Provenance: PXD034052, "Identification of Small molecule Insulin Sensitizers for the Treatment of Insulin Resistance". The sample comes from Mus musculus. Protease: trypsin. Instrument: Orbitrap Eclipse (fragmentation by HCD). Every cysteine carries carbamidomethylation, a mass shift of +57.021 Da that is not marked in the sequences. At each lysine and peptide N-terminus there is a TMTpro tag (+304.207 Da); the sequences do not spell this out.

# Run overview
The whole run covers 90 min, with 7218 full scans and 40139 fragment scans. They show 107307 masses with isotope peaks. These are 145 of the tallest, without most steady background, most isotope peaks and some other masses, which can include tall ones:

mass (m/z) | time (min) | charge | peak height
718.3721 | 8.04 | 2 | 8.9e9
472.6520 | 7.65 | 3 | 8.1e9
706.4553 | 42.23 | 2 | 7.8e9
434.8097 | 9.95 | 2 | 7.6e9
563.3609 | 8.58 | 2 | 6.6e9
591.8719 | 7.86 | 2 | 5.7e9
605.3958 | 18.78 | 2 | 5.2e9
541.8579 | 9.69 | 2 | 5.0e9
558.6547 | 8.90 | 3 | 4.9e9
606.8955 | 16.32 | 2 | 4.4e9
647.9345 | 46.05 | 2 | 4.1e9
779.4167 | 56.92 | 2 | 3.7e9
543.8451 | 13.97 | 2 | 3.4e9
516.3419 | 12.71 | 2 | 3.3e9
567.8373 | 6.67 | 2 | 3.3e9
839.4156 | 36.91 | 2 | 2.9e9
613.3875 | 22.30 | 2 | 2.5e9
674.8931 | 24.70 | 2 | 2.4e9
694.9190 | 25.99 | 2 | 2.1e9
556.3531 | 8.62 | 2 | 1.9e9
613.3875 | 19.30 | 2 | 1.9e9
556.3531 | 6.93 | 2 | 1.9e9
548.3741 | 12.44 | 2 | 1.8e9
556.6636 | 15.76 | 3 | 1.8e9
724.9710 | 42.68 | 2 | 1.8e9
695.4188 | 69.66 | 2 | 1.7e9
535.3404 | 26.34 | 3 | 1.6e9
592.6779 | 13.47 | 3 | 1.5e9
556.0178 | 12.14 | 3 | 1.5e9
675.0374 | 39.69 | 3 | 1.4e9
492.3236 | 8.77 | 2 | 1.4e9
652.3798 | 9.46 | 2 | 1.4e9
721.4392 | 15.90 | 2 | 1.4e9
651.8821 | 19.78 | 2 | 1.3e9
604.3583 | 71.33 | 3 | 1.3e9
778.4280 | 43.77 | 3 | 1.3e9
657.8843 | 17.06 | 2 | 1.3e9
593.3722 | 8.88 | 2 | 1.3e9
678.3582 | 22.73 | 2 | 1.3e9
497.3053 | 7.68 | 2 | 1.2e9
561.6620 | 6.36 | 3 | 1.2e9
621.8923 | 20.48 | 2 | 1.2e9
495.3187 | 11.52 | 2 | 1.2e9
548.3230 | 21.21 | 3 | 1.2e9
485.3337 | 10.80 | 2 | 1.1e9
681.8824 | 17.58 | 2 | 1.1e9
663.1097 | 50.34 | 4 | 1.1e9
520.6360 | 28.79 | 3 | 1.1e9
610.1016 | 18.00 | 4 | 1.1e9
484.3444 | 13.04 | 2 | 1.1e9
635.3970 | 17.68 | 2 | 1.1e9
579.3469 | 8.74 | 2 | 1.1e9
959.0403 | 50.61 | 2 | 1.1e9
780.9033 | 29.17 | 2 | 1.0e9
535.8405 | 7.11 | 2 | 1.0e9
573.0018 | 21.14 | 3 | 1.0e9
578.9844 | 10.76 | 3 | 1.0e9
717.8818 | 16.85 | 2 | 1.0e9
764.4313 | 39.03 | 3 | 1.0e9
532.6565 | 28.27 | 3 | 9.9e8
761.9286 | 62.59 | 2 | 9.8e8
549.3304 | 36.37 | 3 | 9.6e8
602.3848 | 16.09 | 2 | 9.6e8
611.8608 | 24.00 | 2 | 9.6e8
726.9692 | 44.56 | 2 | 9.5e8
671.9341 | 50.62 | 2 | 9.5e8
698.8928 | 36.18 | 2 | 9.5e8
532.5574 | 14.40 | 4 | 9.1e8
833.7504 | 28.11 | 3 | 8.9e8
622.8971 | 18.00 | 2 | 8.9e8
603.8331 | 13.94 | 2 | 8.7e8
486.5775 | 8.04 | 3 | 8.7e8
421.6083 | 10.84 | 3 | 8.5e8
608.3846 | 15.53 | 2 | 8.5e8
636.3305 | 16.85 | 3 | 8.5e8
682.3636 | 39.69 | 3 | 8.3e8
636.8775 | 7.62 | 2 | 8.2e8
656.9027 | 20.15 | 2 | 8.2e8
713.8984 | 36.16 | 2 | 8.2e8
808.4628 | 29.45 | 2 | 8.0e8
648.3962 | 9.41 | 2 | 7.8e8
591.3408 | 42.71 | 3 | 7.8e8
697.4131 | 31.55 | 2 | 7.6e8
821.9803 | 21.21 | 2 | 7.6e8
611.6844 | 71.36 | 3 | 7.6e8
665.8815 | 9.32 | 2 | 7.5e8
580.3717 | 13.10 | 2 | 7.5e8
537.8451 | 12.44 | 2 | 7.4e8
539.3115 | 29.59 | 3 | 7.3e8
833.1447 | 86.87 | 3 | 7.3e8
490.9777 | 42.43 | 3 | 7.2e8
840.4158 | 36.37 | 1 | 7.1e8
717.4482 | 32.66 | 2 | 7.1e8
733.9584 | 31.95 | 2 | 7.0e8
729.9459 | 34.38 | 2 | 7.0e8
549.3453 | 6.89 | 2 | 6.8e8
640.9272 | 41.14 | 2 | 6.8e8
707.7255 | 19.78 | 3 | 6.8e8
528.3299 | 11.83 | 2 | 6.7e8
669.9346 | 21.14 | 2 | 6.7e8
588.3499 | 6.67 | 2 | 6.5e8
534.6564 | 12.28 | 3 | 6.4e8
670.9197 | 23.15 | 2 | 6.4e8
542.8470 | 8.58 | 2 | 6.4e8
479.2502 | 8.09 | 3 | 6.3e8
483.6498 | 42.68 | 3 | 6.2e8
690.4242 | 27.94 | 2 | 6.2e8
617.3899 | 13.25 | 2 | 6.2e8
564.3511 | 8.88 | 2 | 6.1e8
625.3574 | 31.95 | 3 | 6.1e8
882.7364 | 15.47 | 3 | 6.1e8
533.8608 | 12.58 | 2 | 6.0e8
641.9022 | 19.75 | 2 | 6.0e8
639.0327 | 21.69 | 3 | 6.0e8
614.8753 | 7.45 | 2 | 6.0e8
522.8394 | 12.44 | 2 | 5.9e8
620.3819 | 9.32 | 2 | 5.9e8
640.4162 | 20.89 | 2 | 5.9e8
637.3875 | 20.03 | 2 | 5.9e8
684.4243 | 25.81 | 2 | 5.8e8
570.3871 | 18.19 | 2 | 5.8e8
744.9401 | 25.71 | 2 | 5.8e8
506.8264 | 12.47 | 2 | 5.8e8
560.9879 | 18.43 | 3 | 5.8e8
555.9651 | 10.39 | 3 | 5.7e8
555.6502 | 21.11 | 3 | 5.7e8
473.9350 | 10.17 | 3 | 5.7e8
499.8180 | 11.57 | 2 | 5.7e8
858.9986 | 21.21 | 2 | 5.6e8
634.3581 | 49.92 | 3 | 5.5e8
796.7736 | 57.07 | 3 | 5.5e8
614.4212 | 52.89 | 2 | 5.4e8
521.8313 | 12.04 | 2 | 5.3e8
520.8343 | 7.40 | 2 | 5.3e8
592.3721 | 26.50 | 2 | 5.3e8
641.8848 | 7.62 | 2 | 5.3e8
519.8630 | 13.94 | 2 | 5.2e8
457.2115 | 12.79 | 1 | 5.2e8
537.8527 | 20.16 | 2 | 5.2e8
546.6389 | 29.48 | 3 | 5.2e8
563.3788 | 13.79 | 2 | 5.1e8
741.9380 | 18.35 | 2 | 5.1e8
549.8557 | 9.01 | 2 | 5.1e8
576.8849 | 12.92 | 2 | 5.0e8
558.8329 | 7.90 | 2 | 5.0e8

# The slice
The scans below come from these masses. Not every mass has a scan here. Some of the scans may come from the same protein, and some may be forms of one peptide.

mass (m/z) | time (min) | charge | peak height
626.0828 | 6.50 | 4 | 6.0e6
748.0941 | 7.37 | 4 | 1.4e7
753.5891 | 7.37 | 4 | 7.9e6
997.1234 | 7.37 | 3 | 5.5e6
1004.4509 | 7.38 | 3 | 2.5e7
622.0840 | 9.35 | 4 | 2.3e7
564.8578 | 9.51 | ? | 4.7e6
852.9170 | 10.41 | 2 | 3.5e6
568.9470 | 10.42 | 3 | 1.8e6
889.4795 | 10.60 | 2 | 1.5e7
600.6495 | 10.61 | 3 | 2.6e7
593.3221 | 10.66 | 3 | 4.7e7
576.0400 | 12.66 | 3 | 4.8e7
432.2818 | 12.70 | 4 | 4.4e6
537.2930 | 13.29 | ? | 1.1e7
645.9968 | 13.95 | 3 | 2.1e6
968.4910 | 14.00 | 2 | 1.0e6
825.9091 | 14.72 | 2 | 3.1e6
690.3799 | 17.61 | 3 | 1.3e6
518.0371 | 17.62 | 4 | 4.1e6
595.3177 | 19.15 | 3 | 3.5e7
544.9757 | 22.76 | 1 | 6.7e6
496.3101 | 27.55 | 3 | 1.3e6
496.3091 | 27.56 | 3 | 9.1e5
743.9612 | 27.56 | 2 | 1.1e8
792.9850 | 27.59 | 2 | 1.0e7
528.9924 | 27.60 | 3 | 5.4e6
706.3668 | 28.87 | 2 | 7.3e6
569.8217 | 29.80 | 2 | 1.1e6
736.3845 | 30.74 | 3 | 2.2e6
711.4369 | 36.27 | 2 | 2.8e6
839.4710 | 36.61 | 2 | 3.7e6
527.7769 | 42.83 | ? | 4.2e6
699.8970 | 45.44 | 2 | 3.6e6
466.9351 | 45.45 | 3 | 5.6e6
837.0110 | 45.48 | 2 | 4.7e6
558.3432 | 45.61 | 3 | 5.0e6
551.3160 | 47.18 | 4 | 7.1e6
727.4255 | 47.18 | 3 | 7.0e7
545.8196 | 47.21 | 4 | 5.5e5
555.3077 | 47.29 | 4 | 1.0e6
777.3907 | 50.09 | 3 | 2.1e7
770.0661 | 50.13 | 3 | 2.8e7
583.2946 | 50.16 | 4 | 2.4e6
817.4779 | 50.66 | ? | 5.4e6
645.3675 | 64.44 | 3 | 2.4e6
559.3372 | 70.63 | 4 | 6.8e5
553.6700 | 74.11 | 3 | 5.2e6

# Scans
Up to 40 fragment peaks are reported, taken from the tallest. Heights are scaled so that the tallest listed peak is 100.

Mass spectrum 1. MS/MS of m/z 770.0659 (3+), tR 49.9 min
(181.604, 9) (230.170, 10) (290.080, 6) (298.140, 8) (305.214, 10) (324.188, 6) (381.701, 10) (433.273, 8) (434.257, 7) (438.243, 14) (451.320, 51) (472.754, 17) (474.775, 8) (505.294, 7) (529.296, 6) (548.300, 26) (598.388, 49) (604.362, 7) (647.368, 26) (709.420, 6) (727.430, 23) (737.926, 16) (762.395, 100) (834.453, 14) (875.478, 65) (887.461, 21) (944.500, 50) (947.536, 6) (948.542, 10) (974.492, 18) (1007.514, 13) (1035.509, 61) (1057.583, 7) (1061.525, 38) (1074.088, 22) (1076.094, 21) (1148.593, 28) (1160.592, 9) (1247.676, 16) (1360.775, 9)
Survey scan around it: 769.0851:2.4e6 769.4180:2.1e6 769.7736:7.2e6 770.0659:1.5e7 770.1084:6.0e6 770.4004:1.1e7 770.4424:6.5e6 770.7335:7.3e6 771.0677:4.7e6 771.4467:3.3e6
Suggested sequence: QDVDLCLVSSCEFK
Probability correct: 99%
Source protein: Microtubule-associated protein 1B (Map1b, P14873)
Fragment matches:
y1+	451.320
y2+	598.388
y3+	727.430
y4+	887.461
y5+	974.492
y6+	1061.525
y7+	1160.592
b1+	433.273
b2+	548.300
b3+	647.368
b4+	762.395
b5+	875.478
b6+	1035.509
b7+	1148.593
y3-H2O+	709.420
a6+	1007.514
internal CE	290.080
whole tag	305.214
Likely also present: EAVTEILGIEPDREK (3+, m/z 769.77): b2+ 505.294, b3+ 604.362, b5+ 834.453, b6+ 947.536, y5+ 948.542, y9+ 1360.775

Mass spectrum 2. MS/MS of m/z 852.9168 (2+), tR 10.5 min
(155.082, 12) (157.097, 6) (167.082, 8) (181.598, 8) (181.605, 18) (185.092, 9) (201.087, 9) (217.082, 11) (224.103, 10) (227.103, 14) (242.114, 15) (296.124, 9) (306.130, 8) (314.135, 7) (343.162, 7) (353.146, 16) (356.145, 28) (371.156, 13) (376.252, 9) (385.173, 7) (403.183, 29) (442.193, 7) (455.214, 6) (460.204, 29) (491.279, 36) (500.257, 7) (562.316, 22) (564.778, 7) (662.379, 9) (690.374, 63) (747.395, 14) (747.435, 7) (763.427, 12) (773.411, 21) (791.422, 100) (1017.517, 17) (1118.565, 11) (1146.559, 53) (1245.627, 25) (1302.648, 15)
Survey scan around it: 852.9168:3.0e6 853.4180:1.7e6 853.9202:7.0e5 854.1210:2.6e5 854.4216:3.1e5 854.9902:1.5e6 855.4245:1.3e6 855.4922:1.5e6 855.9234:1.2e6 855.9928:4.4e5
Suggested sequence: ADAQTPEEVGPSEA
Probability correct: 99%
Source protein: Vacuolar ATPase assembly protein VMA22 (Vma22, Q8VE99)
Fragment matches:
y3+	306.130
y4+	403.183
y5+	460.204
b1+	376.252
b2+	491.279
b3+	562.316
b4+	690.374
b5+	791.422
b7+	1017.517
b8+	1146.559
b9+	1245.627
b10+	1302.648
y2-H2O+	201.087
y4-H2O+	385.173
y5-H2O+	442.193
b5-H2O+	773.411
a4+	662.379
a5+	763.427
a8+	1118.565
internal GP	155.082
internal VG	157.097
internal PS-H2O	167.082
internal PS	185.092
internal SE	217.082
internal GPS-H2O	224.103
internal PE	227.103
internal GPS	242.114
internal PSE-H2O	296.124
internal PSE	314.135
internal PEE	356.145
internal GPSE	371.156
internal PEEV	455.214

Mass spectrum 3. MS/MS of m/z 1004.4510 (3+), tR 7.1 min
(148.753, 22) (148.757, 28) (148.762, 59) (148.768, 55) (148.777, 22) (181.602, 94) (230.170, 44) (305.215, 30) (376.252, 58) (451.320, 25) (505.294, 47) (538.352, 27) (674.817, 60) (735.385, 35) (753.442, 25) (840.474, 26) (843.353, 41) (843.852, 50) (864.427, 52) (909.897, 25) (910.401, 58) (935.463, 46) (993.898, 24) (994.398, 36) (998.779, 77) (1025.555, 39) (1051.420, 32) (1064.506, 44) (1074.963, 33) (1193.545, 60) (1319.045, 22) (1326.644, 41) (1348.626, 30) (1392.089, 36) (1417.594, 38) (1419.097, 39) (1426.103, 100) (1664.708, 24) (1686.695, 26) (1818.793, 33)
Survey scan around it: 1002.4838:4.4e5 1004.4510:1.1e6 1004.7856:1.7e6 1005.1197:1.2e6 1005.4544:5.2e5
Suggested sequence: AETEEAEEPEEDGEDNASGSASK with a sodium ion in place of a proton (+21.982 Da); the site is not settled
Probability correct: 90%
Source protein: Microtubule-associated protein 1B (Map1b, P14873)
Fragment matches:
y1+	451.320
y2+	538.352
y5+	753.442
y6+	840.474
y8+	1025.555
y11+	1348.626
y11++	674.817
y15+	1818.793
y15++	909.897
b1+	376.252
b2+	505.294
b4+	735.385
b5+	864.427
b6+	935.463
b7+	1064.506
b8+	1193.545
precursor-NH3+++	998.779
whole tag	305.215

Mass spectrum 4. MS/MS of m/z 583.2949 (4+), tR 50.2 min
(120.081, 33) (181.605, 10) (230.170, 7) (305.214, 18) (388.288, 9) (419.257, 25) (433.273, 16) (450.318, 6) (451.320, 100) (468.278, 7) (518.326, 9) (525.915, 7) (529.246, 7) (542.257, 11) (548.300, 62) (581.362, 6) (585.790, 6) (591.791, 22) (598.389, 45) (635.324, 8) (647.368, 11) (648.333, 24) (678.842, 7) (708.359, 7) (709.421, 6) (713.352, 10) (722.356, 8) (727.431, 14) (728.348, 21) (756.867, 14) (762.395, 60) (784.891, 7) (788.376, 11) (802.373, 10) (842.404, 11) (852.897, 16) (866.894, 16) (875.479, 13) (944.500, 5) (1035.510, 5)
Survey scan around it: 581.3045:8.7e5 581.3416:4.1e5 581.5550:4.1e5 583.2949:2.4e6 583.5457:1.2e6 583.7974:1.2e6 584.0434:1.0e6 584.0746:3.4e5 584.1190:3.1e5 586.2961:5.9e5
Compared with scan 1, the neutral mass is about 21.97 Da heavier. The peaks in common include that scan's b1+, b2+, b3+, b4+, b5+, b6+, y1+ and y2+.
Suggested sequence: QDVDLCLVSSCEFK with a sodium ion in place of a proton (+21.982 Da); the site is not settled
Probability correct: 90%
Source protein: Microtubule-associated protein 1B (Map1b, P14873)
Fragment matches:
y1+	451.320
y2+	598.389
y6++	542.257
y7++	591.791
y8++	648.333
y9++	728.348
y10++	784.891
y11++	842.404
b1+	433.273
b2+	548.300
b3+	647.368
b4+	762.395
b5+	875.479
b6+	1035.510
y2-NH3+	581.362
immonium F	120.081
whole tag	305.214

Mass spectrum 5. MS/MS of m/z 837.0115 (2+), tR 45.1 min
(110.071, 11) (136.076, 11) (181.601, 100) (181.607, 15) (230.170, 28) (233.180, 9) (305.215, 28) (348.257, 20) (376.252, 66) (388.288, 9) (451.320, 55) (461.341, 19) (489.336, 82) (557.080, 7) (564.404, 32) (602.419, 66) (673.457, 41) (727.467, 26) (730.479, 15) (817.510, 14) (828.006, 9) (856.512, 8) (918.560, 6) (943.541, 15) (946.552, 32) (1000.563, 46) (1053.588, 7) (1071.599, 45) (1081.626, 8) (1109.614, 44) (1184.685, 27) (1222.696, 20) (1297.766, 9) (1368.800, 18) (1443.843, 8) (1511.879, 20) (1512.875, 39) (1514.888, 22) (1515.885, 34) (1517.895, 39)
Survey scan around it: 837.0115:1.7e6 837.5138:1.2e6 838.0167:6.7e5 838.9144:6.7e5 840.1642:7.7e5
Suggested sequence: ALLAGSEYLK
Probability correct: 99%
Source protein: Eukaryotic translation initiation factor 3 subunit D (Eif3d, O70194)
Fragment matches:
y1+	451.320
y2+	564.404
y3+	727.467
y4+	856.512
y5+	943.541
y6+	1000.563
y7+	1071.599
y8+	1184.685
y9+	1297.766
b1+	376.252
b2+	489.336
b3+	602.419
b4+	673.457
b5+	730.479
b6+	817.510
b7+	946.552
b8+	1109.614
b9+	1222.696
y7-H2O+	1053.588
a1+	348.257
a2+	461.341
a7+	918.560
a8+	1081.626
precursor-H2O++	828.006
immonium Y	136.076
whole tag	305.215

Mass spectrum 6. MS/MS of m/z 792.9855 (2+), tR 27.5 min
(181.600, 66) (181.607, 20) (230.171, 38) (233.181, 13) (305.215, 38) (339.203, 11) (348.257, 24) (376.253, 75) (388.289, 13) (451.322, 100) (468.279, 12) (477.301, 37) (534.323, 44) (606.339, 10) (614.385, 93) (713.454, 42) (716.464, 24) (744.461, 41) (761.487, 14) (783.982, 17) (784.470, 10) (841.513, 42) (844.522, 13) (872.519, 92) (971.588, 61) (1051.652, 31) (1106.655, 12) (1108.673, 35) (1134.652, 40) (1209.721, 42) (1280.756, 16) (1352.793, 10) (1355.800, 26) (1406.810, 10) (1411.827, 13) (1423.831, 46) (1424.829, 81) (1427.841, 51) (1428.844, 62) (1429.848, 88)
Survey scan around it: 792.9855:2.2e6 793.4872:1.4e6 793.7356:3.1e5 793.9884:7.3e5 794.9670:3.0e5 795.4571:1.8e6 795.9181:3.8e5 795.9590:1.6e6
Suggested sequence: ATGPLQVYK
Probability correct: 99%
Source protein: Peroxisomal targeting signal 2 receptor (Pex7, P97865)
Fragment matches:
y1+	451.322
y2+	614.385
y3+	713.454
y4+	841.513
y6+	1051.652
y7+	1108.673
y8+	1209.721
b1+	376.253
b2+	477.301
b3+	534.323
b5+	744.461
b6+	872.519
b7+	971.588
b8+	1134.652
a1+	348.257
a5+	716.464
a6+	844.522
a8+	1106.655
precursor-H2O++	783.982
precursor-NH3++	784.470
internal PLQ	339.203
whole tag	305.215

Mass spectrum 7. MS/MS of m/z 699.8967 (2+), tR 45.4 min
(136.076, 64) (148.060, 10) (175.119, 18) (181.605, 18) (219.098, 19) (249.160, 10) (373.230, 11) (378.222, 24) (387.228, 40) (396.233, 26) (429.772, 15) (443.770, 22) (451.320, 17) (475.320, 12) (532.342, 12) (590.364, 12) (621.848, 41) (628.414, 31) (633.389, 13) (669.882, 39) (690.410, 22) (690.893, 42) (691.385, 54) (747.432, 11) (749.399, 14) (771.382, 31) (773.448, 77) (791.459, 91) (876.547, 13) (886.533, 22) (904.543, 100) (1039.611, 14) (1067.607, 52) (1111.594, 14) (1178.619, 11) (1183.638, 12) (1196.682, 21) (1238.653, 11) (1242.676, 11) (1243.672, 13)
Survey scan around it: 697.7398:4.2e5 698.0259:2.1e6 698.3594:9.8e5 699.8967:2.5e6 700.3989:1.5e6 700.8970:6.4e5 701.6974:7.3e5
Suggested sequence: GLGTGTLYIAE
Probability correct: 99%
Source protein: Methylosome subunit pICln (Clns1a, Q61189)
Fragment matches:
y1+	148.060
y2+	219.098
b2+	475.320
b3+	532.342
b4+	633.389
b5+	690.410
b6+	791.459
b7+	904.543
b8+	1067.607
b6-H2O+	773.448
b7-H2O+	886.533
a7+	876.547
a8+	1039.611
precursor-H2O++	690.893
precursor-NH3++	691.385
immonium Y	136.076

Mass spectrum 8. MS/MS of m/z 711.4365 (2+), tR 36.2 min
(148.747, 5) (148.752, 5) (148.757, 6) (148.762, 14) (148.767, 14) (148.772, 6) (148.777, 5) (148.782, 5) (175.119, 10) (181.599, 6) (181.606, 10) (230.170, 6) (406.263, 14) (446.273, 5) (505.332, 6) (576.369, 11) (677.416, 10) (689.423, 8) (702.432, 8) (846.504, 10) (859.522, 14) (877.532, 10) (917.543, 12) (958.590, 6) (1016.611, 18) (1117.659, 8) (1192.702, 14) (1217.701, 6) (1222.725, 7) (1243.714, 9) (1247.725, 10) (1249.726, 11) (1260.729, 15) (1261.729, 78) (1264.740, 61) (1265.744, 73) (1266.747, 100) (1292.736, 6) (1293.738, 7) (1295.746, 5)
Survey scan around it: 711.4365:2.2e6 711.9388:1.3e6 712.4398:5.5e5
Suggested sequence: TVATLSVLGTR
Probability correct: 99%
Source protein: Protein unc-45 homolog A (Unc45a, Q99KD5)
Fragment matches:
y1+	175.119
y4+	446.273
y8+	846.504
y9+	917.543
y10+	1016.611
b1+	406.263
b2+	505.332
b3+	576.369
b4+	677.416
b6+	877.532
b6-H2O+	859.522
b7-H2O+	958.590
precursor-H2O++	702.432

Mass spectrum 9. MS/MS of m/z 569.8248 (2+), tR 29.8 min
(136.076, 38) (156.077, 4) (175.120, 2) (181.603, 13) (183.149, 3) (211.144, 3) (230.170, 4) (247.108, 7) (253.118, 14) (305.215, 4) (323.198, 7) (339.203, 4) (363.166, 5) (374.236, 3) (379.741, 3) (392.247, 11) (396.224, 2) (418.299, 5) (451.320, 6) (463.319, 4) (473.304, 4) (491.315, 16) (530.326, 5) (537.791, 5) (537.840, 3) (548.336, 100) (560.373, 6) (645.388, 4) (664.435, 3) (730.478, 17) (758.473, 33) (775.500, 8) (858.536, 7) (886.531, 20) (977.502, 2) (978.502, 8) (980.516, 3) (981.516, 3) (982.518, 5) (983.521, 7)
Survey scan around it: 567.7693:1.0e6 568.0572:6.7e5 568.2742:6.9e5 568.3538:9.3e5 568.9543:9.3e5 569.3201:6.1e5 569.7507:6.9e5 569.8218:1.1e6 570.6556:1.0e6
Suggested sequence: SVGPLQYA
Probability correct: 99%
Source protein: Vacuolar ATPase assembly protein VMA22 (Vma22, Q8VE99)
Fragment matches:
y2+	253.118
b1+	392.247
b2+	491.315
b3+	548.336
b4+	645.388
b5+	758.473
b6+	886.531
y3-H2O+	363.166
b2-H2O+	473.304
b3-H2O+	530.326
a2+	463.319
a5+	730.478
a6+	858.536
internal PL-CO	183.149
internal PL	211.144
internal PLQ	339.203
internal GPLQ	396.224
immonium Y	136.076
whole tag	305.215

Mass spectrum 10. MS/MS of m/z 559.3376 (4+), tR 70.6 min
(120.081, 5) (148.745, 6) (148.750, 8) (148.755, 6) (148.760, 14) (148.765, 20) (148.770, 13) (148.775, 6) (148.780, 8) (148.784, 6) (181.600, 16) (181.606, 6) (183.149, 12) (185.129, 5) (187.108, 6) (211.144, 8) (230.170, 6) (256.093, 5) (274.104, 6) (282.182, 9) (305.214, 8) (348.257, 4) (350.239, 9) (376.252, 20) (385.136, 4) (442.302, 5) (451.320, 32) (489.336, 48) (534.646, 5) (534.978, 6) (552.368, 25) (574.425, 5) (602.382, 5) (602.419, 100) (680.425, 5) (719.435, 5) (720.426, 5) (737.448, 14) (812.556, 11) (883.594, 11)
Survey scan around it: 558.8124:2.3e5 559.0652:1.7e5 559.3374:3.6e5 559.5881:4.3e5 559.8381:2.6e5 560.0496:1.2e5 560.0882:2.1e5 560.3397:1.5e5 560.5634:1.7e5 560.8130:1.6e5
Suggested sequence: ALLPLALEGTDVGQTK
Probability correct: 99%
Source protein: Protein unc-45 homolog A (Unc45a, Q99KD5)
Fragment matches:
y1+	451.320
y2+	552.368
y3+	680.425
y4+	737.448
b1+	376.252
b2+	489.336
b3+	602.419
b5+	812.556
b6+	883.594
y4-H2O+	719.435
y4-NH3+	720.426
a1+	348.257
a3+	574.425
internal LP-CO	183.149
internal LA	185.129
internal LP	211.144
internal GTD-H2O	256.093
internal GTD	274.104
internal PLA	282.182
whole tag	305.214

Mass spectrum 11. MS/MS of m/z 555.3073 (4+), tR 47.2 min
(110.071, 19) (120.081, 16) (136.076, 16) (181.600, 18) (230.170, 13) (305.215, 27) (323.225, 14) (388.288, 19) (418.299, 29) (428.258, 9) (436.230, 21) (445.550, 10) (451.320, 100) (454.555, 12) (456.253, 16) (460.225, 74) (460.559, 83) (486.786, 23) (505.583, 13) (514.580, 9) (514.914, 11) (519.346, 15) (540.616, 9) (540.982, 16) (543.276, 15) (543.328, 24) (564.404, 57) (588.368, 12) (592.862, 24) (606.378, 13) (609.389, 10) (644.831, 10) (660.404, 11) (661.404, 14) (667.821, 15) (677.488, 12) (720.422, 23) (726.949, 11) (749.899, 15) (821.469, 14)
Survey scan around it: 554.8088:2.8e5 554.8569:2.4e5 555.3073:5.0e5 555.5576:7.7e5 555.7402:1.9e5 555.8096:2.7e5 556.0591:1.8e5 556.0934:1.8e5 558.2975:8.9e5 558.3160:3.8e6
Suggested sequence: LTSNPLASHDYILK with a calcium ion in place of two protons (+37.947 Da); the site is not settled
Probability correct: 90%
Source protein: Endoplasmic reticulum-Golgi intermediate compartment protein 1 (Ergic1, Q9DC16)
Fragment matches:
y1+	451.320
y2+	564.404
y3+	677.488
y8++	644.831
y10++	749.899
b1+	418.299
b2+	519.346
b3+	606.378
b4+	720.422
b3-H2O+	588.368
immonium H	110.071
immonium Y	136.076
whole tag	305.215

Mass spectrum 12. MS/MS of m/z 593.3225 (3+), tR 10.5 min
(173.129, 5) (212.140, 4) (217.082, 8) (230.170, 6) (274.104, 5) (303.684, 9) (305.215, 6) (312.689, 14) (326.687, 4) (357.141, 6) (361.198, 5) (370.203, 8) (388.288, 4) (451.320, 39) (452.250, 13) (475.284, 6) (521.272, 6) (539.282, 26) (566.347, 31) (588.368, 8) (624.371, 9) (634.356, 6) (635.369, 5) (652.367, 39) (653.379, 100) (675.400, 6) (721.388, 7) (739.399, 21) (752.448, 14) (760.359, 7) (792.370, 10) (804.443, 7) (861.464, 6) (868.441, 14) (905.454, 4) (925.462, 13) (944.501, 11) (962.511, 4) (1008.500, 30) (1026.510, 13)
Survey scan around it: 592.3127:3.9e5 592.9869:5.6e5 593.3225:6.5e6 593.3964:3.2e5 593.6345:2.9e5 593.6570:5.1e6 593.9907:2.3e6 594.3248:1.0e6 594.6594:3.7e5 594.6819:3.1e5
Suggested sequence: M(ox)SISEGTVSDK
Probability correct: 99%
Source protein: Microtubule-associated protein 1B (Map1b, P14873)
Fragment matches:
y1+	451.320
y2+	566.347
y3+	653.379
y4+	752.448
b1+	452.250
b2+	539.282
b3+	652.367
b4+	739.399
b5+	868.441
b6+	925.462
b7+	1026.510
y3-H2O+	635.369
b2-CH4SO+	475.284
b2-H2O+	521.272
b3-CH4SO+	588.368
b3-H2O+	634.356
b4-CH4SO+	675.400
b4-H2O+	721.388
b5-CH4SO+	804.443
b6-CH4SO+	861.464
b7-CH4SO+	962.511
b7-H2O+	1008.500
a3+	624.371
internal SE	217.082
internal SEG	274.104
whole tag	305.215

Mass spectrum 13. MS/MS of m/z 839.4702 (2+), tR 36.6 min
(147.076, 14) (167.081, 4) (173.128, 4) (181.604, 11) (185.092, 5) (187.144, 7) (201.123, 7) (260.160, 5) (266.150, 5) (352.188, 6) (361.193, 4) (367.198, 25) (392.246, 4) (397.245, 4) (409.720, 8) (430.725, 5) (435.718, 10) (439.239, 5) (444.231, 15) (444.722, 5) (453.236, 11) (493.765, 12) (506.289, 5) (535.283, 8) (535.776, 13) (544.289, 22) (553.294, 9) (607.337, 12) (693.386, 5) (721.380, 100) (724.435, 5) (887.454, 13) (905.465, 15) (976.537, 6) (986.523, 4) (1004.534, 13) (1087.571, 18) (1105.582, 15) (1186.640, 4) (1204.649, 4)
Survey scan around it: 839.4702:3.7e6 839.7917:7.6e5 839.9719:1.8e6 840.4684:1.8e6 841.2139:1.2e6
Suggested sequence: SNTNPSVTVITIQ
Probability correct: 99%
Source protein: AP-1 complex subunit gamma-1 (Ap1g1, P22892)
Fragment matches:
y1+	147.076
y2+	260.160
b1+	392.246
b2+	506.289
b3+	607.337
b4+	721.380
b6+	905.465
b7+	1004.534
b8+	1105.582
b9+	1204.649
b6-H2O+	887.454
b7-H2O+	986.523
b8-H2O+	1087.571
b9-H2O+	1186.640
a4+	693.386
a7+	976.537
internal PS-H2O	167.081
internal VT-CO	173.128
internal PS	185.092
internal VT	201.123

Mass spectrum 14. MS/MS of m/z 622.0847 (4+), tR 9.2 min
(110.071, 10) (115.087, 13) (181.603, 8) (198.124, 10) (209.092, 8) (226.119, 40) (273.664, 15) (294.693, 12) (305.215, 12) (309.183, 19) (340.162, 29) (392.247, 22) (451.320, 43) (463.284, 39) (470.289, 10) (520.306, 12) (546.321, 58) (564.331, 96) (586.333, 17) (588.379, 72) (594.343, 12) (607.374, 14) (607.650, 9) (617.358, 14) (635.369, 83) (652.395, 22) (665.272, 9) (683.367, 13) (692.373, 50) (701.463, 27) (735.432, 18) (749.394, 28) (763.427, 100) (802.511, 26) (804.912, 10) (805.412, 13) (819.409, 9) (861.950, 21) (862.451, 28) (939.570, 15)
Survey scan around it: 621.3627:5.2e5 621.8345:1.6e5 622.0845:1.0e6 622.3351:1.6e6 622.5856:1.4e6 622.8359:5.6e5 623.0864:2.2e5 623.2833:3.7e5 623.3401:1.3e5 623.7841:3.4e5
Suggested sequence: SATAQPQNPDMTHTIHK
Probability correct: 99%
Source protein: Endoplasmic reticulum-Golgi intermediate compartment protein 1 (Ergic1, Q9DC16)
Fragment matches:
y1+	451.320
y2+	588.379
y2++	294.693
y3+	701.463
y4+	802.511
y5+	939.570
y5++	470.289
y7++	586.333
y9++	692.373
y10++	749.394
y12++	861.950
b1+	392.247
b2+	463.284
b3+	564.331
b4+	635.369
b5+	763.427
y9-H2O++	683.367
y11-NH3++	804.912
b3-H2O+	546.321
b4-H2O+	617.358
a4+	607.374
a5+	735.432
internal QP-CO	198.124
internal QP	226.119
internal PQN	340.162
immonium H	110.071
whole tag	305.215
y11-NH3++ M+1	805.412
y12++ M+1	862.451

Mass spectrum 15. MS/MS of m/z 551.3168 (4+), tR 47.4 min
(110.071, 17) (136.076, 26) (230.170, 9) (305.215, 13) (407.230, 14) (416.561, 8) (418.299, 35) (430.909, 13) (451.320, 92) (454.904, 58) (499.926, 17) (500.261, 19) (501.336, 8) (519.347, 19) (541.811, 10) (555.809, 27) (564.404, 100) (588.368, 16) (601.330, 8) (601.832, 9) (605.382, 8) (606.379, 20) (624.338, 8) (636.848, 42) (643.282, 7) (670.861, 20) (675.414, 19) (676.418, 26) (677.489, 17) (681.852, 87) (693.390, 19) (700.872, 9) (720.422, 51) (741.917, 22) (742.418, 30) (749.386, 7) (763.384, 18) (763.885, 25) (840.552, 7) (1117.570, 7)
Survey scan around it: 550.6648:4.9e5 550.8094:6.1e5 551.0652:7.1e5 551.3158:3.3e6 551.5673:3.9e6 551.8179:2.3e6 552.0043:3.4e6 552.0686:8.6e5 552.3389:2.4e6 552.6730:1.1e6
Against scan 11, this peptide measures about 15.96 Da lighter. Shared peaks include scan 11's b1+, b2+, b3+, b4+, y1+, y2+ and y3+. Moved by the same mass, divided by the ion's charge: scan 11's y8++ to 636.848, y10++ to 741.917.
Suggested sequence: LTSNPLASHDYILK, carrying a sodium ion in place of a proton (+21.982 Da) at an undetermined site
Probability correct: 90%
Source protein: Endoplasmic reticulum-Golgi intermediate compartment protein 1 (Ergic1, Q9DC16)
Fragment matches:
y1+	451.320
y2+	564.404
y3+	677.489
y4+	840.552
y7++	601.330
y8++	636.848
y9++	693.390
y10++	741.917
b1+	418.299
b2+	519.347
b3+	606.379
b4+	720.422
b10++	681.852
b11++	763.384
b2-H2O+	501.336
b3-H2O+	588.368
internal PLASHD(na)	643.282
immonium H	110.071
immonium Y	136.076
whole tag	305.215
y7++ M+1	601.832
y10++ M+1	742.418
b11++ M+1	763.885

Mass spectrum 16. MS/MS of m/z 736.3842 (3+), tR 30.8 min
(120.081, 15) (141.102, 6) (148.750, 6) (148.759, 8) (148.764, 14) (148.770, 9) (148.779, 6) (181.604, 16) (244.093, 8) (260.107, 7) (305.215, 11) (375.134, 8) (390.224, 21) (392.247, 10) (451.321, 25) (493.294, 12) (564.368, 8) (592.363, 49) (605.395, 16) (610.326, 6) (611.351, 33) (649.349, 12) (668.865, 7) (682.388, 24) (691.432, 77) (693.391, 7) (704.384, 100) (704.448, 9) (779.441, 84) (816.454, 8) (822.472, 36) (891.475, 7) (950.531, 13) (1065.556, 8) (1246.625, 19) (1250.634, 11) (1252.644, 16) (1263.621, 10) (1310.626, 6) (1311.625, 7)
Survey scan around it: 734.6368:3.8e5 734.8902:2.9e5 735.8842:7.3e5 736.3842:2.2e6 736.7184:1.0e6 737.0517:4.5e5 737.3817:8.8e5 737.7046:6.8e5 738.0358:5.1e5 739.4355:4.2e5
Suggested sequence: STVVMQDESFPACK
Probability correct: 99%
Source protein: Microtubule-associated protein 1B (Map1b, P14873) (or a close relative)
Fragment matches:
y1+	451.321
y2+	611.351
y3+	682.388
y4+	779.441
y4++	390.224
b1+	392.247
b2+	493.294
b3+	592.363
b4+	691.432
b5+	822.472
b6+	950.531
b7+	1065.556
b9-H2O+	1263.621
a3+	564.368
internal QD	244.093
internal MQ	260.107
internal MQD	375.134
immonium F	120.081
whole tag	305.215

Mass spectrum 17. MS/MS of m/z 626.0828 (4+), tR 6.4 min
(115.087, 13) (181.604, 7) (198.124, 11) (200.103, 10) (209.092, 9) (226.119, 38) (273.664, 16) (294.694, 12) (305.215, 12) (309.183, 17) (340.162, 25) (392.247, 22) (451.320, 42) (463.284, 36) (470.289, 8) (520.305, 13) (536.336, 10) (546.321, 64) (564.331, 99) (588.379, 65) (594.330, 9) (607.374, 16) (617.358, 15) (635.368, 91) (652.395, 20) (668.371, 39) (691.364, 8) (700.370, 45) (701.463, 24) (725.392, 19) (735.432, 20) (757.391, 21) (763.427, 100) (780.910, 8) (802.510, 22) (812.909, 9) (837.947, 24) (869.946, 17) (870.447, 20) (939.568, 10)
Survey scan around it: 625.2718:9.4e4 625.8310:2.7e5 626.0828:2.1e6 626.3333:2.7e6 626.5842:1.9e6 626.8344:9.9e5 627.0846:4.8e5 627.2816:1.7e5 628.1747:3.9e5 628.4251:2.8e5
Relative to scan 14, the neutral mass is about 15.99 Da heavier. The peaks in common include scan 14's b5+, y1+, y2+, y2++, y3+, y4+, y5+ and y5++. Moved by the same mass, divided by the ion's charge: that scan's y7++ to 594.330, y9++ to 700.370, y10++ to 757.391, y12++ to 869.946.
Suggested sequence: SATAQPQNPDM(ox)THTIHK
Probability correct: 98%
Source protein: Endoplasmic reticulum-Golgi intermediate compartment protein 1 (Ergic1, Q9DC16)
Fragment matches:
y1+	451.320
y2+	588.379
y2++	294.694
y3+	701.463
y4+	802.510
y5+	939.568
y5++	470.289
y7++	594.330
y9++	700.370
y10++	757.391
y12++	869.946
b1+	392.247
b2+	463.284
b3+	564.331
b4+	635.368
b5+	763.427
y9-CH4SO++	668.371
y9-H2O++	691.364
y10-CH4SO++	725.392
y11-NH3++	812.909
y12-CH4SO++	837.947
b3-H2O+	546.321
b4-H2O+	617.358
a3+	536.336
a4+	607.374
a5+	735.432
internal QP-CO	198.124
internal AQ	200.103
internal QP	226.119
internal PQN	340.162
whole tag	305.215
y12++ M+1	870.447

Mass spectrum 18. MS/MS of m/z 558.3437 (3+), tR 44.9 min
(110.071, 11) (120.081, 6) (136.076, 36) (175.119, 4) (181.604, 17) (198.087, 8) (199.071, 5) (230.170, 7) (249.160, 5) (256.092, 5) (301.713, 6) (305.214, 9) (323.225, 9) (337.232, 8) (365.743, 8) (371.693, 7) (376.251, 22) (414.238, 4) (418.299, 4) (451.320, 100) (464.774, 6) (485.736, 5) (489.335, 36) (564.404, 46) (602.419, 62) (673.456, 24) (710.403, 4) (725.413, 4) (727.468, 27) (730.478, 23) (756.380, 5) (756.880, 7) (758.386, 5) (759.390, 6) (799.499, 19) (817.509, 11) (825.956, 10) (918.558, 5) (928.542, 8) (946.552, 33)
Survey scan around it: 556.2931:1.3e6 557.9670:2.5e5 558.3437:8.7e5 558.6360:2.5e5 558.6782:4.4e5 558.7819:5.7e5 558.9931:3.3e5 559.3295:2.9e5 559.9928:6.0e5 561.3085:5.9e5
The same neutral mass as scan 5, at another charge and at about the same time. Recurring here: scan 5's b3+, b4+, b5+, b6+, b7+, y1+, y2+ and y3+.
Suggested sequence: ALLAGSEYLK
Probability correct: 99%
Source protein: Eukaryotic translation initiation factor 3 subunit D (Eif3d, O70194)
Fragment matches:
y1+	451.320
y2+	564.404
y3+	727.468
b1+	376.251
b2+	489.335
b3+	602.419
b4+	673.456
b5+	730.478
b6+	817.509
b7+	946.552
b6-H2O+	799.499
b7-H2O+	928.542
a7+	918.558
immonium Y	136.076
whole tag	305.214

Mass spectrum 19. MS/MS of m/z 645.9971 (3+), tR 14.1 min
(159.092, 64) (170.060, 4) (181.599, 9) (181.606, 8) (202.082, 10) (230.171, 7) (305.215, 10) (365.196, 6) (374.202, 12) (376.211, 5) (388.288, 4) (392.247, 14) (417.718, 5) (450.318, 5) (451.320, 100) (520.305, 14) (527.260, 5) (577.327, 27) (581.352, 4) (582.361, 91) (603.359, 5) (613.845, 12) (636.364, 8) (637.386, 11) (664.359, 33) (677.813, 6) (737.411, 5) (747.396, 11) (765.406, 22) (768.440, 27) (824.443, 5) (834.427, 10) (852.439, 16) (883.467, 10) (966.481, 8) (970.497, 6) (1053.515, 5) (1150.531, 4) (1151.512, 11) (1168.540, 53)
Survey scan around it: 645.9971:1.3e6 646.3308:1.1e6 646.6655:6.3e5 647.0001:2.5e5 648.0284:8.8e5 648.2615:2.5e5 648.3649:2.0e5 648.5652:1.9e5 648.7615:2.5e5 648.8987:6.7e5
Suggested sequence: SQGSTSNSDWMK
Probability correct: 99%
Source protein: Microtubule-associated protein 1B (Map1b, P14873)
Fragment matches:
y1+	451.320
y2+	582.361
y3+	768.440
y4+	883.467
y5+	970.497
b1+	392.247
b2+	520.305
b3+	577.327
b4+	664.359
b5+	765.406
b6+	852.439
b7+	966.481
b8+	1053.515
b9+	1168.540
y3-NH3++	376.211
b5-H2O+	747.396
b6-H2O+	834.427
b9-H2O+	1150.531
b9-NH3+	1151.512
a4+	636.364
a5+	737.411
a6+	824.443
internal SN	202.082
immonium W	159.092
whole tag	305.215

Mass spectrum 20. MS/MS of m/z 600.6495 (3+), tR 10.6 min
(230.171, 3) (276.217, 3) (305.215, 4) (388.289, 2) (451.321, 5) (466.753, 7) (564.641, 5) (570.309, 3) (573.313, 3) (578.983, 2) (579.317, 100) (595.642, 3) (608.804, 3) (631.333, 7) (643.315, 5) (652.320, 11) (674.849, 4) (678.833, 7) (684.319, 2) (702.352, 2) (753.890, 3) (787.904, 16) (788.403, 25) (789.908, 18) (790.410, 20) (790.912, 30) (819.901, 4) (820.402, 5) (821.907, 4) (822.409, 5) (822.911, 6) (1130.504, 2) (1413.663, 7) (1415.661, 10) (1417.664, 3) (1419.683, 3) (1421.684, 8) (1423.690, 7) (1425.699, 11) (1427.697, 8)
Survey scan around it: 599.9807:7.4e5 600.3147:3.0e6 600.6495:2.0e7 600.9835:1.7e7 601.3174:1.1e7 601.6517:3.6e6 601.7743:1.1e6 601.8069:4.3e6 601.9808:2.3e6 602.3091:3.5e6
Suggested sequence: M(ox)SISEGTVSDK with a sodium ion in place of a proton (+21.982 Da); the site is not settled
Probability correct: 35%
Source protein: Microtubule-associated protein 1B (Map1b, P14873), if the peptide is right
Fragment matches:
y1+	451.321
y9++	631.333
y10++	674.849
precursor-CH4SO+++	579.317
whole tag	305.215

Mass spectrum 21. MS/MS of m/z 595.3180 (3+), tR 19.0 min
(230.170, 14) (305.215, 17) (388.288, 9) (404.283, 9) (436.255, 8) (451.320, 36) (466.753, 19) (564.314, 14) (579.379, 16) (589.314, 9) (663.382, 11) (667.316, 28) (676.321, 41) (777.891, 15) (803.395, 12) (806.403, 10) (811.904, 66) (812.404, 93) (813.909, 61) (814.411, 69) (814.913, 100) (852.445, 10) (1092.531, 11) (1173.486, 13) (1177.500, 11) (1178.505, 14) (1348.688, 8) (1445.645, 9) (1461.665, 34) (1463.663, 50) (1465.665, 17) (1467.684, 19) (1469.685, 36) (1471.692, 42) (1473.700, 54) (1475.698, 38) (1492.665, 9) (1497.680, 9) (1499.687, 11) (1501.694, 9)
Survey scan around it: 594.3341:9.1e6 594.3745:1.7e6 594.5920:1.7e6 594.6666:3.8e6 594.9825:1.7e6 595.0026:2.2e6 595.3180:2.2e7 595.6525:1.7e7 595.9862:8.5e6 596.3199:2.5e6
Suggested sequence: unknown

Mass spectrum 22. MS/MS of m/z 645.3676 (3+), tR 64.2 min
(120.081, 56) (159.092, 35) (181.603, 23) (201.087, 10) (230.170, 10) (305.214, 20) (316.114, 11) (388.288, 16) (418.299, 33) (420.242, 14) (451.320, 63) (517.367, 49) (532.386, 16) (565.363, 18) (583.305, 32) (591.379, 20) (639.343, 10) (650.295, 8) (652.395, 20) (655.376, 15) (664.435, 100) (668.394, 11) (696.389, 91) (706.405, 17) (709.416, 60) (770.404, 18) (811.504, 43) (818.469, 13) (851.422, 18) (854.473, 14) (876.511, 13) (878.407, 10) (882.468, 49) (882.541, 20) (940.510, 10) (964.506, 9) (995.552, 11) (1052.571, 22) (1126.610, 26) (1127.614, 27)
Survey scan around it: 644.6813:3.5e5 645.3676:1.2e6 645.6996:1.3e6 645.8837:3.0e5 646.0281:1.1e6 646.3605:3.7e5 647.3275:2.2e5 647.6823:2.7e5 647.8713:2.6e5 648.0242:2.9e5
Suggested sequence: LVFFAEDVGSNK
Probability correct: 99%
Source protein: Amyloid-beta precursor protein (App, P12023)
Fragment matches:
y1+	451.320
y2+	565.363
y3+	652.395
y4+	709.416
b1+	418.299
b2+	517.367
b3+	664.435
b4+	811.504
b5+	882.541
b7+	1126.610
internal AE	201.087
internal AED	316.114
immonium F	120.081
whole tag	305.214
b7+ M+1	1127.614

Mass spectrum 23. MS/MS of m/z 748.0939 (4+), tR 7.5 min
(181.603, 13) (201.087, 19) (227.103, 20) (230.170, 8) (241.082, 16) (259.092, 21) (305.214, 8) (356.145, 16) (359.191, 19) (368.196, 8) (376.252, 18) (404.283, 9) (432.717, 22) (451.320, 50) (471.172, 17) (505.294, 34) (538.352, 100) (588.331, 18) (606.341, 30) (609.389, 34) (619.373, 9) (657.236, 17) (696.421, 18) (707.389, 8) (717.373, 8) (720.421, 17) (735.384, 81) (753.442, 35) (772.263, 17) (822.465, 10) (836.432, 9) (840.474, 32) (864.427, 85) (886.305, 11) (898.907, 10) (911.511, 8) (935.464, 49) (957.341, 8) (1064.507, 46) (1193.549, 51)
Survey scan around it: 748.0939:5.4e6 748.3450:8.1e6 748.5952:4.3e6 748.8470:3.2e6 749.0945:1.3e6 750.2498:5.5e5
Compared with scan 3, the neutral mass is about 21.98 Da lighter. Shared peaks include that scan's b5+, b6+, b7+, b8+, y1+, y2+, y5+ and y6+. Moved by the same mass, divided by the ion's charge: that scan's y15++ to 898.907.
Suggested sequence: AETEEAEEPEEDGEDNASGSASK
Probability correct: 99%
Source protein: Microtubule-associated protein 1B (Map1b, P14873)
Fragment matches:
y1+	451.320
y2+	538.352
y3+	609.389
y4+	696.421
y5+	753.442
y6+	840.474
y7+	911.511
y15++	898.907
b1+	376.252
b2+	505.294
b3+	606.341
b4+	735.384
b5+	864.427
b6+	935.464
b7+	1064.507
b8+	1193.549
y6-H2O+	822.465
b3-H2O+	588.331
b4-H2O+	717.373
a4+	707.389
a5+	836.432
internal EA	201.087
internal EP	227.103
internal EE-H2O	241.082
internal EE	259.092
internal EEP	356.145
internal PEED	471.172
internal PEEDGE	657.236
whole tag	305.214

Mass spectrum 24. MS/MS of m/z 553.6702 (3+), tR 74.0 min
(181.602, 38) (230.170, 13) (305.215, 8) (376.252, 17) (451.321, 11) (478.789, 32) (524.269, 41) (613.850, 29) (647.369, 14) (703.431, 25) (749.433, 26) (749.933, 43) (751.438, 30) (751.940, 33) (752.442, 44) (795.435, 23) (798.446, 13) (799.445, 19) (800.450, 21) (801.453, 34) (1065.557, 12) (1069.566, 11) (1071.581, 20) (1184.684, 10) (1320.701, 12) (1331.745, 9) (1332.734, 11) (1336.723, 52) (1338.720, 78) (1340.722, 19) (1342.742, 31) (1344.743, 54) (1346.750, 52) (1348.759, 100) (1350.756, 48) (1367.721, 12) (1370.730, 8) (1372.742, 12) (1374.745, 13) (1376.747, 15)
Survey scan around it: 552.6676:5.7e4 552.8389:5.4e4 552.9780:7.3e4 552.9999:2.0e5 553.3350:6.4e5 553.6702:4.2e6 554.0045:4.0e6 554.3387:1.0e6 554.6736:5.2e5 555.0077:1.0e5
Suggested sequence: AVLDALLEGK and a sodium ion in place of a proton (+21.982 Da), position not fixed by the fragments
Probability correct: 30%
Source protein: Microtubule-associated protein 1B (Map1b, P14873) (or a close relative), if the peptide is right
Fragment matches:
y1+	451.321
y6++	478.789
y8+	1184.684
b1+	376.252
b4+	703.431
whole tag	305.215

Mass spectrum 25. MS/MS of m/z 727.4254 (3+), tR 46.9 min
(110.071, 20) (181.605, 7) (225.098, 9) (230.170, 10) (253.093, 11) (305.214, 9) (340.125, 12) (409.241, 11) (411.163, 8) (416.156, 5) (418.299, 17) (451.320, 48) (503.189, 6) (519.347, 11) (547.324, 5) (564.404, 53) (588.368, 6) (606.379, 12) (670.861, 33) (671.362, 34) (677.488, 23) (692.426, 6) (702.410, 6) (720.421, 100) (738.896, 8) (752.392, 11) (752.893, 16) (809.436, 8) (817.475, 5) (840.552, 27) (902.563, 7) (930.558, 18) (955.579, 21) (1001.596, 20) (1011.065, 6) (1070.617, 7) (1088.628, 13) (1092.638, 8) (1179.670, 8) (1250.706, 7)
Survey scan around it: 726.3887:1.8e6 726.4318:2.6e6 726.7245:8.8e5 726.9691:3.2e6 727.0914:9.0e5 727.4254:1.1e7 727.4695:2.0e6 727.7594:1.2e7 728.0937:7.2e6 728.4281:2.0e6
Compared with scan 15, the neutral mass is about 21.98 Da lighter. The peaks in common include scan 15's b1+, b2+, b3+, b4+, y1+, y2+, y3+ and y4+. Shifted by that mass, divided by the ion's charge: that scan's b10++ to 670.861, b11++ to 752.392.
Suggested sequence: LTSNPLASHDYILK
Probability correct: 99%
Source protein: Endoplasmic reticulum-Golgi intermediate compartment protein 1 (Ergic1, Q9DC16)
Fragment matches:
y1+	451.320
y2+	564.404
y3+	677.488
y4+	840.552
y5+	955.579
y6+	1092.638
y7+	1179.670
y8+	1250.706
b1+	418.299
b2+	519.347
b3+	606.379
b4+	720.421
b5+	817.475
b6+	930.558
b7+	1001.596
b8+	1088.628
b10++	670.861
b11++	752.392
b3-H2O+	588.368
b4-H2O+	702.410
b8-H2O+	1070.617
a4+	692.426
a6+	902.563
internal SH	225.098
internal HD	253.093
internal SHD	340.125
internal ASHD	411.163
internal HDY	416.156
internal SHDY	503.189
immonium H	110.071
whole tag	305.214
b10++ M+1	671.362
b11++ M+1	752.893

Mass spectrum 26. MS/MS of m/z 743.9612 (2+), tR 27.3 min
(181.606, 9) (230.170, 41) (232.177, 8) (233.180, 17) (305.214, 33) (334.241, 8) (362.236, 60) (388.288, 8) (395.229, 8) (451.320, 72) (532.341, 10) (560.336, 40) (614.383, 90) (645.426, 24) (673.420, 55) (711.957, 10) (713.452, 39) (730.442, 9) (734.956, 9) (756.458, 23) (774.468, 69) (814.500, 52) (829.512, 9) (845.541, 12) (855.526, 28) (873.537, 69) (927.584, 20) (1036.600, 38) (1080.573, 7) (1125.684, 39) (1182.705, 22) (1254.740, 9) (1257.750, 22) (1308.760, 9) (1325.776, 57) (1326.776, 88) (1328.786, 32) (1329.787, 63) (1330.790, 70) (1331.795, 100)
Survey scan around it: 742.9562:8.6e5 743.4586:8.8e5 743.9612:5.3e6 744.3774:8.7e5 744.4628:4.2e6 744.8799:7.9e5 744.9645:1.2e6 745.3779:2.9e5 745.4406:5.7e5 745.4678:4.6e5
Suggested sequence: GPTLTVYK
Probability correct: 99%
Source protein: Cullin-1 (Cul1, Q9WTX6)
Fragment matches:
y1+	451.320
y2+	614.383
y3+	713.452
y4+	814.500
y5+	927.584
y7+	1125.684
b1+	362.236
b3+	560.336
b4+	673.420
b5+	774.468
b6+	873.537
b7+	1036.600
b5-H2O+	756.458
b6-H2O+	855.526
a1+	334.241
a3+	532.341
a4+	645.426
a6+	845.541
precursor-H2O++	734.956
whole tag	305.214

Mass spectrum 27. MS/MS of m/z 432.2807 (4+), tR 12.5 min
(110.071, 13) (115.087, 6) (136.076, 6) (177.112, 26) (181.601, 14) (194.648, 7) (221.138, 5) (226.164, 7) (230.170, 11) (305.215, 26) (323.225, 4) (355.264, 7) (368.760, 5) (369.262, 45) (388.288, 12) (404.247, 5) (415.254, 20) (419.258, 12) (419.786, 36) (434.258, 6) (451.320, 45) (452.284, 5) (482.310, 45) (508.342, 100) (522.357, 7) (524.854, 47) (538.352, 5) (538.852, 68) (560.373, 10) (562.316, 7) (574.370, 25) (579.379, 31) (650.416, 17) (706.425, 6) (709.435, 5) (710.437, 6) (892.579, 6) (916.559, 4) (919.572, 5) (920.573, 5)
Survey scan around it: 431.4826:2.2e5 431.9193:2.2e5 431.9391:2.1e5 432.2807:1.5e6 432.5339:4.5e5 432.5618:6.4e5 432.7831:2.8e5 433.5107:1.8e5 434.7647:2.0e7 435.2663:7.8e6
Suggested sequence: KEPLAAGK
Probability correct: 98%
Source protein: Microtubule-associated protein 1B (Map1b, P14873)
Fragment matches:
y1+	451.320
y1++	226.164
y2+	508.342
y3+	579.379
y4+	650.416
b1++	369.262
b3++	482.310
b4++	538.852
b5++	574.370
whole tag	305.215

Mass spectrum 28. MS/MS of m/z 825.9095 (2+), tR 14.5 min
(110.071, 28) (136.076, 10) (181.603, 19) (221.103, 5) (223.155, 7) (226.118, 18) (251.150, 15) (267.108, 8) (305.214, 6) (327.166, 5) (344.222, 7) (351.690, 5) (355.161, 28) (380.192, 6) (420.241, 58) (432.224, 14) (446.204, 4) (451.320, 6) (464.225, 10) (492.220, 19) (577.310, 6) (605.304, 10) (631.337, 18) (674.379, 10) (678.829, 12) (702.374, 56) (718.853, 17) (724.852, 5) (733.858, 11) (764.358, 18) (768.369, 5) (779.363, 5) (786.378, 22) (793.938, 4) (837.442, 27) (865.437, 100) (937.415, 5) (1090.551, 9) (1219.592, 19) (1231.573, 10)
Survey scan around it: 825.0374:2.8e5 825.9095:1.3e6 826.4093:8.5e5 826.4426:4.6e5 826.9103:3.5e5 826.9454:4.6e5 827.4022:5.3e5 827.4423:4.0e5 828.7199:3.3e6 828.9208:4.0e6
Suggested sequence: DPNAYPQEHLY
Probability correct: 99%
Source protein: Methylosome subunit pICln (Clns1a, Q61189)
Fragment matches:
y3+	432.224
y6+	786.378
y10+	1231.573
b1+	420.241
b3+	631.337
b4+	702.374
b5+	865.437
b7+	1090.551
b8+	1219.592
b9++	678.829
y6-H2O+	768.369
a4+	674.379
a5+	837.442
internal HL-CO	223.155
internal PQ	226.118
internal HL	251.150
internal EH	267.108
internal PQE	355.161
internal EHL	380.192
internal PNAY	446.204
internal PQEH	492.220
internal PQEHL	605.304
immonium H	110.071
immonium Y	136.076
whole tag	305.214

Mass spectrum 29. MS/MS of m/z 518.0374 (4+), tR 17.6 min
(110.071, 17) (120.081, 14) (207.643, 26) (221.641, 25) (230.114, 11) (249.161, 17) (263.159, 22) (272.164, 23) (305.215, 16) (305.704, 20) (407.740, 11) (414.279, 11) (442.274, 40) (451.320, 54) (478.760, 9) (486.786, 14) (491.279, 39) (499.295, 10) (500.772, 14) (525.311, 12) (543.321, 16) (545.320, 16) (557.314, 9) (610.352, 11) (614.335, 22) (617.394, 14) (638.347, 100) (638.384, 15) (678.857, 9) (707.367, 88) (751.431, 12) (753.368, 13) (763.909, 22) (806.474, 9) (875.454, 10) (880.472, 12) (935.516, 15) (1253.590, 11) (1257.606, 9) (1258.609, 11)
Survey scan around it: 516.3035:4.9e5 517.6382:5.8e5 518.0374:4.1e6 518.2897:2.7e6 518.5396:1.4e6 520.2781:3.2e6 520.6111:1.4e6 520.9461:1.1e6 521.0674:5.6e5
Suggested sequence: HTLGENIADNGGLK with a sodium ion in place of a proton (+21.982 Da); the site is not settled
Probability correct: 90%
Source protein: Endothelin-converting enzyme 1 (Ece1, Q4PZA2)
Fragment matches:
y1+	451.320
y7++	500.772
y8++	557.314
y9++	614.335
y10++	678.857
y11++	707.367
y12++	763.909
b1+	442.274
b1++	221.641
b2+	543.321
b2++	272.164
b6++	478.760
b12++	753.368
b2-H2O+	525.311
b2-H2O++	263.159
a1+	414.279
immonium H	110.071
whole tag	305.215

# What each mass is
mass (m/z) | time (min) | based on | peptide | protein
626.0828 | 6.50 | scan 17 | SATAQPQNPDM(ox)THTIHK | Ergic1
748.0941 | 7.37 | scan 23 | AETEEAEEPEEDGEDNASGSASK | Map1b
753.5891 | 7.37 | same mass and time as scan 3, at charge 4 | AETEEAEEPEEDGEDNASGSASK plus a sodium ion in place of a proton (+21.982 Da), site not determined | Map1b
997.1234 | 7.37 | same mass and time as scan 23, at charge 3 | AETEEAEEPEEDGEDNASGSASK | Map1b
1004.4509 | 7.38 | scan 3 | AETEEAEEPEEDGEDNASGSASK, carrying a sodium ion in place of a proton (+21.982 Da) at an undetermined site | Map1b
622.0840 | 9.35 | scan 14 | SATAQPQNPDMTHTIHK | Ergic1
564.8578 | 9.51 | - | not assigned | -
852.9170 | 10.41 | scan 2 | ADAQTPEEVGPSEA | Vma22
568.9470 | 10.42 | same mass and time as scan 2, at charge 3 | ADAQTPEEVGPSEA | Vma22
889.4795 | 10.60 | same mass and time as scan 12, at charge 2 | M(ox)SISEGTVSDK | Map1b
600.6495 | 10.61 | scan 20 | M(ox)SISEGTVSDK + a sodium ion in place of a proton (+21.982 Da) (site open) (only a guess) | Map1b, if the peptide is right
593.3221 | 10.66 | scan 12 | M(ox)SISEGTVSDK | Map1b
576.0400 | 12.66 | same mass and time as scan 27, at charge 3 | KEPLAAGK | Map1b
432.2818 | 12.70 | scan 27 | KEPLAAGK | Map1b
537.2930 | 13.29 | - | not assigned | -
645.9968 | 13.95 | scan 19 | SQGSTSNSDWMK | Map1b
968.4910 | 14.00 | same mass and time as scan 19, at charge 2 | SQGSTSNSDWMK | Map1b
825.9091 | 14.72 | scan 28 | DPNAYPQEHLY | Clns1a
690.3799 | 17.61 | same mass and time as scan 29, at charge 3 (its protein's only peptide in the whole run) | HTLGENIADNGGLK with a sodium ion in place of a proton (+21.982 Da); the site is not settled | Ece1 (rests on one peptide)
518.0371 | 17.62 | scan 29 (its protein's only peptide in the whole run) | HTLGENIADNGGLK with a sodium ion in place of a proton (+21.982 Da); the site is not settled | Ece1 (rests on one peptide)
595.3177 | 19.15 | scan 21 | not assigned | -
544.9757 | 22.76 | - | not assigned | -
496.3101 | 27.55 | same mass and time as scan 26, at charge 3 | GPTLTVYK | Cul1
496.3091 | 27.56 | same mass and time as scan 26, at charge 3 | GPTLTVYK | Cul1
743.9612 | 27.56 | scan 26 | GPTLTVYK | Cul1
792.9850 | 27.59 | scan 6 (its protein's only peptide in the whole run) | ATGPLQVYK | Pex7 (rests on one peptide)
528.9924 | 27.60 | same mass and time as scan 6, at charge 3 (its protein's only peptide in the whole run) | ATGPLQVYK | Pex7 (rests on one peptide)
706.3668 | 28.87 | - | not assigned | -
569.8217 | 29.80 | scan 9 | SVGPLQYA | Vma22
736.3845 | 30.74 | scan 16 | STVVMQDESFPACK | Map1b (or a close relative)
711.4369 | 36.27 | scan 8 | TVATLSVLGTR | Unc45a
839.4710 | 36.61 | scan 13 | SNTNPSVTVITIQ | Ap1g1
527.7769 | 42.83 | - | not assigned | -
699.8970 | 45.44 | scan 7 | GLGTGTLYIAE | Clns1a
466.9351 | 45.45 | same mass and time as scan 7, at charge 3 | GLGTGTLYIAE | Clns1a
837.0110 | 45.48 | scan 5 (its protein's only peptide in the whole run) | ALLAGSEYLK | Eif3d (rests on one peptide)
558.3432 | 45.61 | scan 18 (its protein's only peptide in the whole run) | ALLAGSEYLK | Eif3d (rests on one peptide)
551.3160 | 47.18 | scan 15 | LTSNPLASHDYILK with a sodium ion in place of a proton (+21.982 Da) (unlocalised) | Ergic1
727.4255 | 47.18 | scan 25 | LTSNPLASHDYILK | Ergic1
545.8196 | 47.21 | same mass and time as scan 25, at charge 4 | LTSNPLASHDYILK | Ergic1
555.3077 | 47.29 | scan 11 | LTSNPLASHDYILK, carrying a calcium ion in place of two protons (+37.947 Da) at an undetermined site | Ergic1
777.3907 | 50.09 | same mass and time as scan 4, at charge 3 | QDVDLCLVSSCEFK, carrying a sodium ion in place of a proton (+21.982 Da) at an undetermined site | Map1b
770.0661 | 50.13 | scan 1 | QDVDLCLVSSCEFK | Map1b
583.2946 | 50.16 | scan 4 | QDVDLCLVSSCEFK + a sodium ion in place of a proton (+21.982 Da) (site open) | Map1b
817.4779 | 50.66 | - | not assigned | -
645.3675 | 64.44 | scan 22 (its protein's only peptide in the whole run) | LVFFAEDVGSNK | App (rests on one peptide)
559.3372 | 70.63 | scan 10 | ALLPLALEGTDVGQTK | Unc45a
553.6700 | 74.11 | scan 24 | AVLDALLEGK plus a sodium ion in place of a proton (+21.982 Da), site not determined (only a guess) | Map1b (or a close relative), if the peptide is right

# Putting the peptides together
- Scans 1, 3, 4, 12, 16, 19, 23 and 27: 6 peptides of Microtubule-associated protein 1B (Map1b, P14873). These scans cover residues 336-347, 765-772, 943-965, 1515-1525, 2074-2087 and 2448-2461 of its 2464 residues. 1 of the peptides could also come from a close relative. Scans 20 and 24 may belong here too.
- Scans 2 and 9: 2 peptides of Vacuolar ATPase assembly protein VMA22 (Vma22, Q8VE99). These scans cover residues 53-60 and 86-99 of its 180 residues.
- Scans 7 and 28: 2 peptides of Methylosome subunit pICln (Clns1a, Q61189). These scans cover residues 31-41 and 69-79 of its 236 residues.
- Scans 8 and 10: 2 peptides of Protein unc-45 homolog A (Unc45a, Q99KD5). These scans cover residues 230-240 and 692-707 of its 944 residues.
- Scans 11, 14, 15, 17 and 25: 2 peptides of Endoplasmic reticulum-Golgi intermediate compartment protein 1 (Ergic1, Q9DC16). These scans cover residues 136-152 and 177-190 of its 290 residues.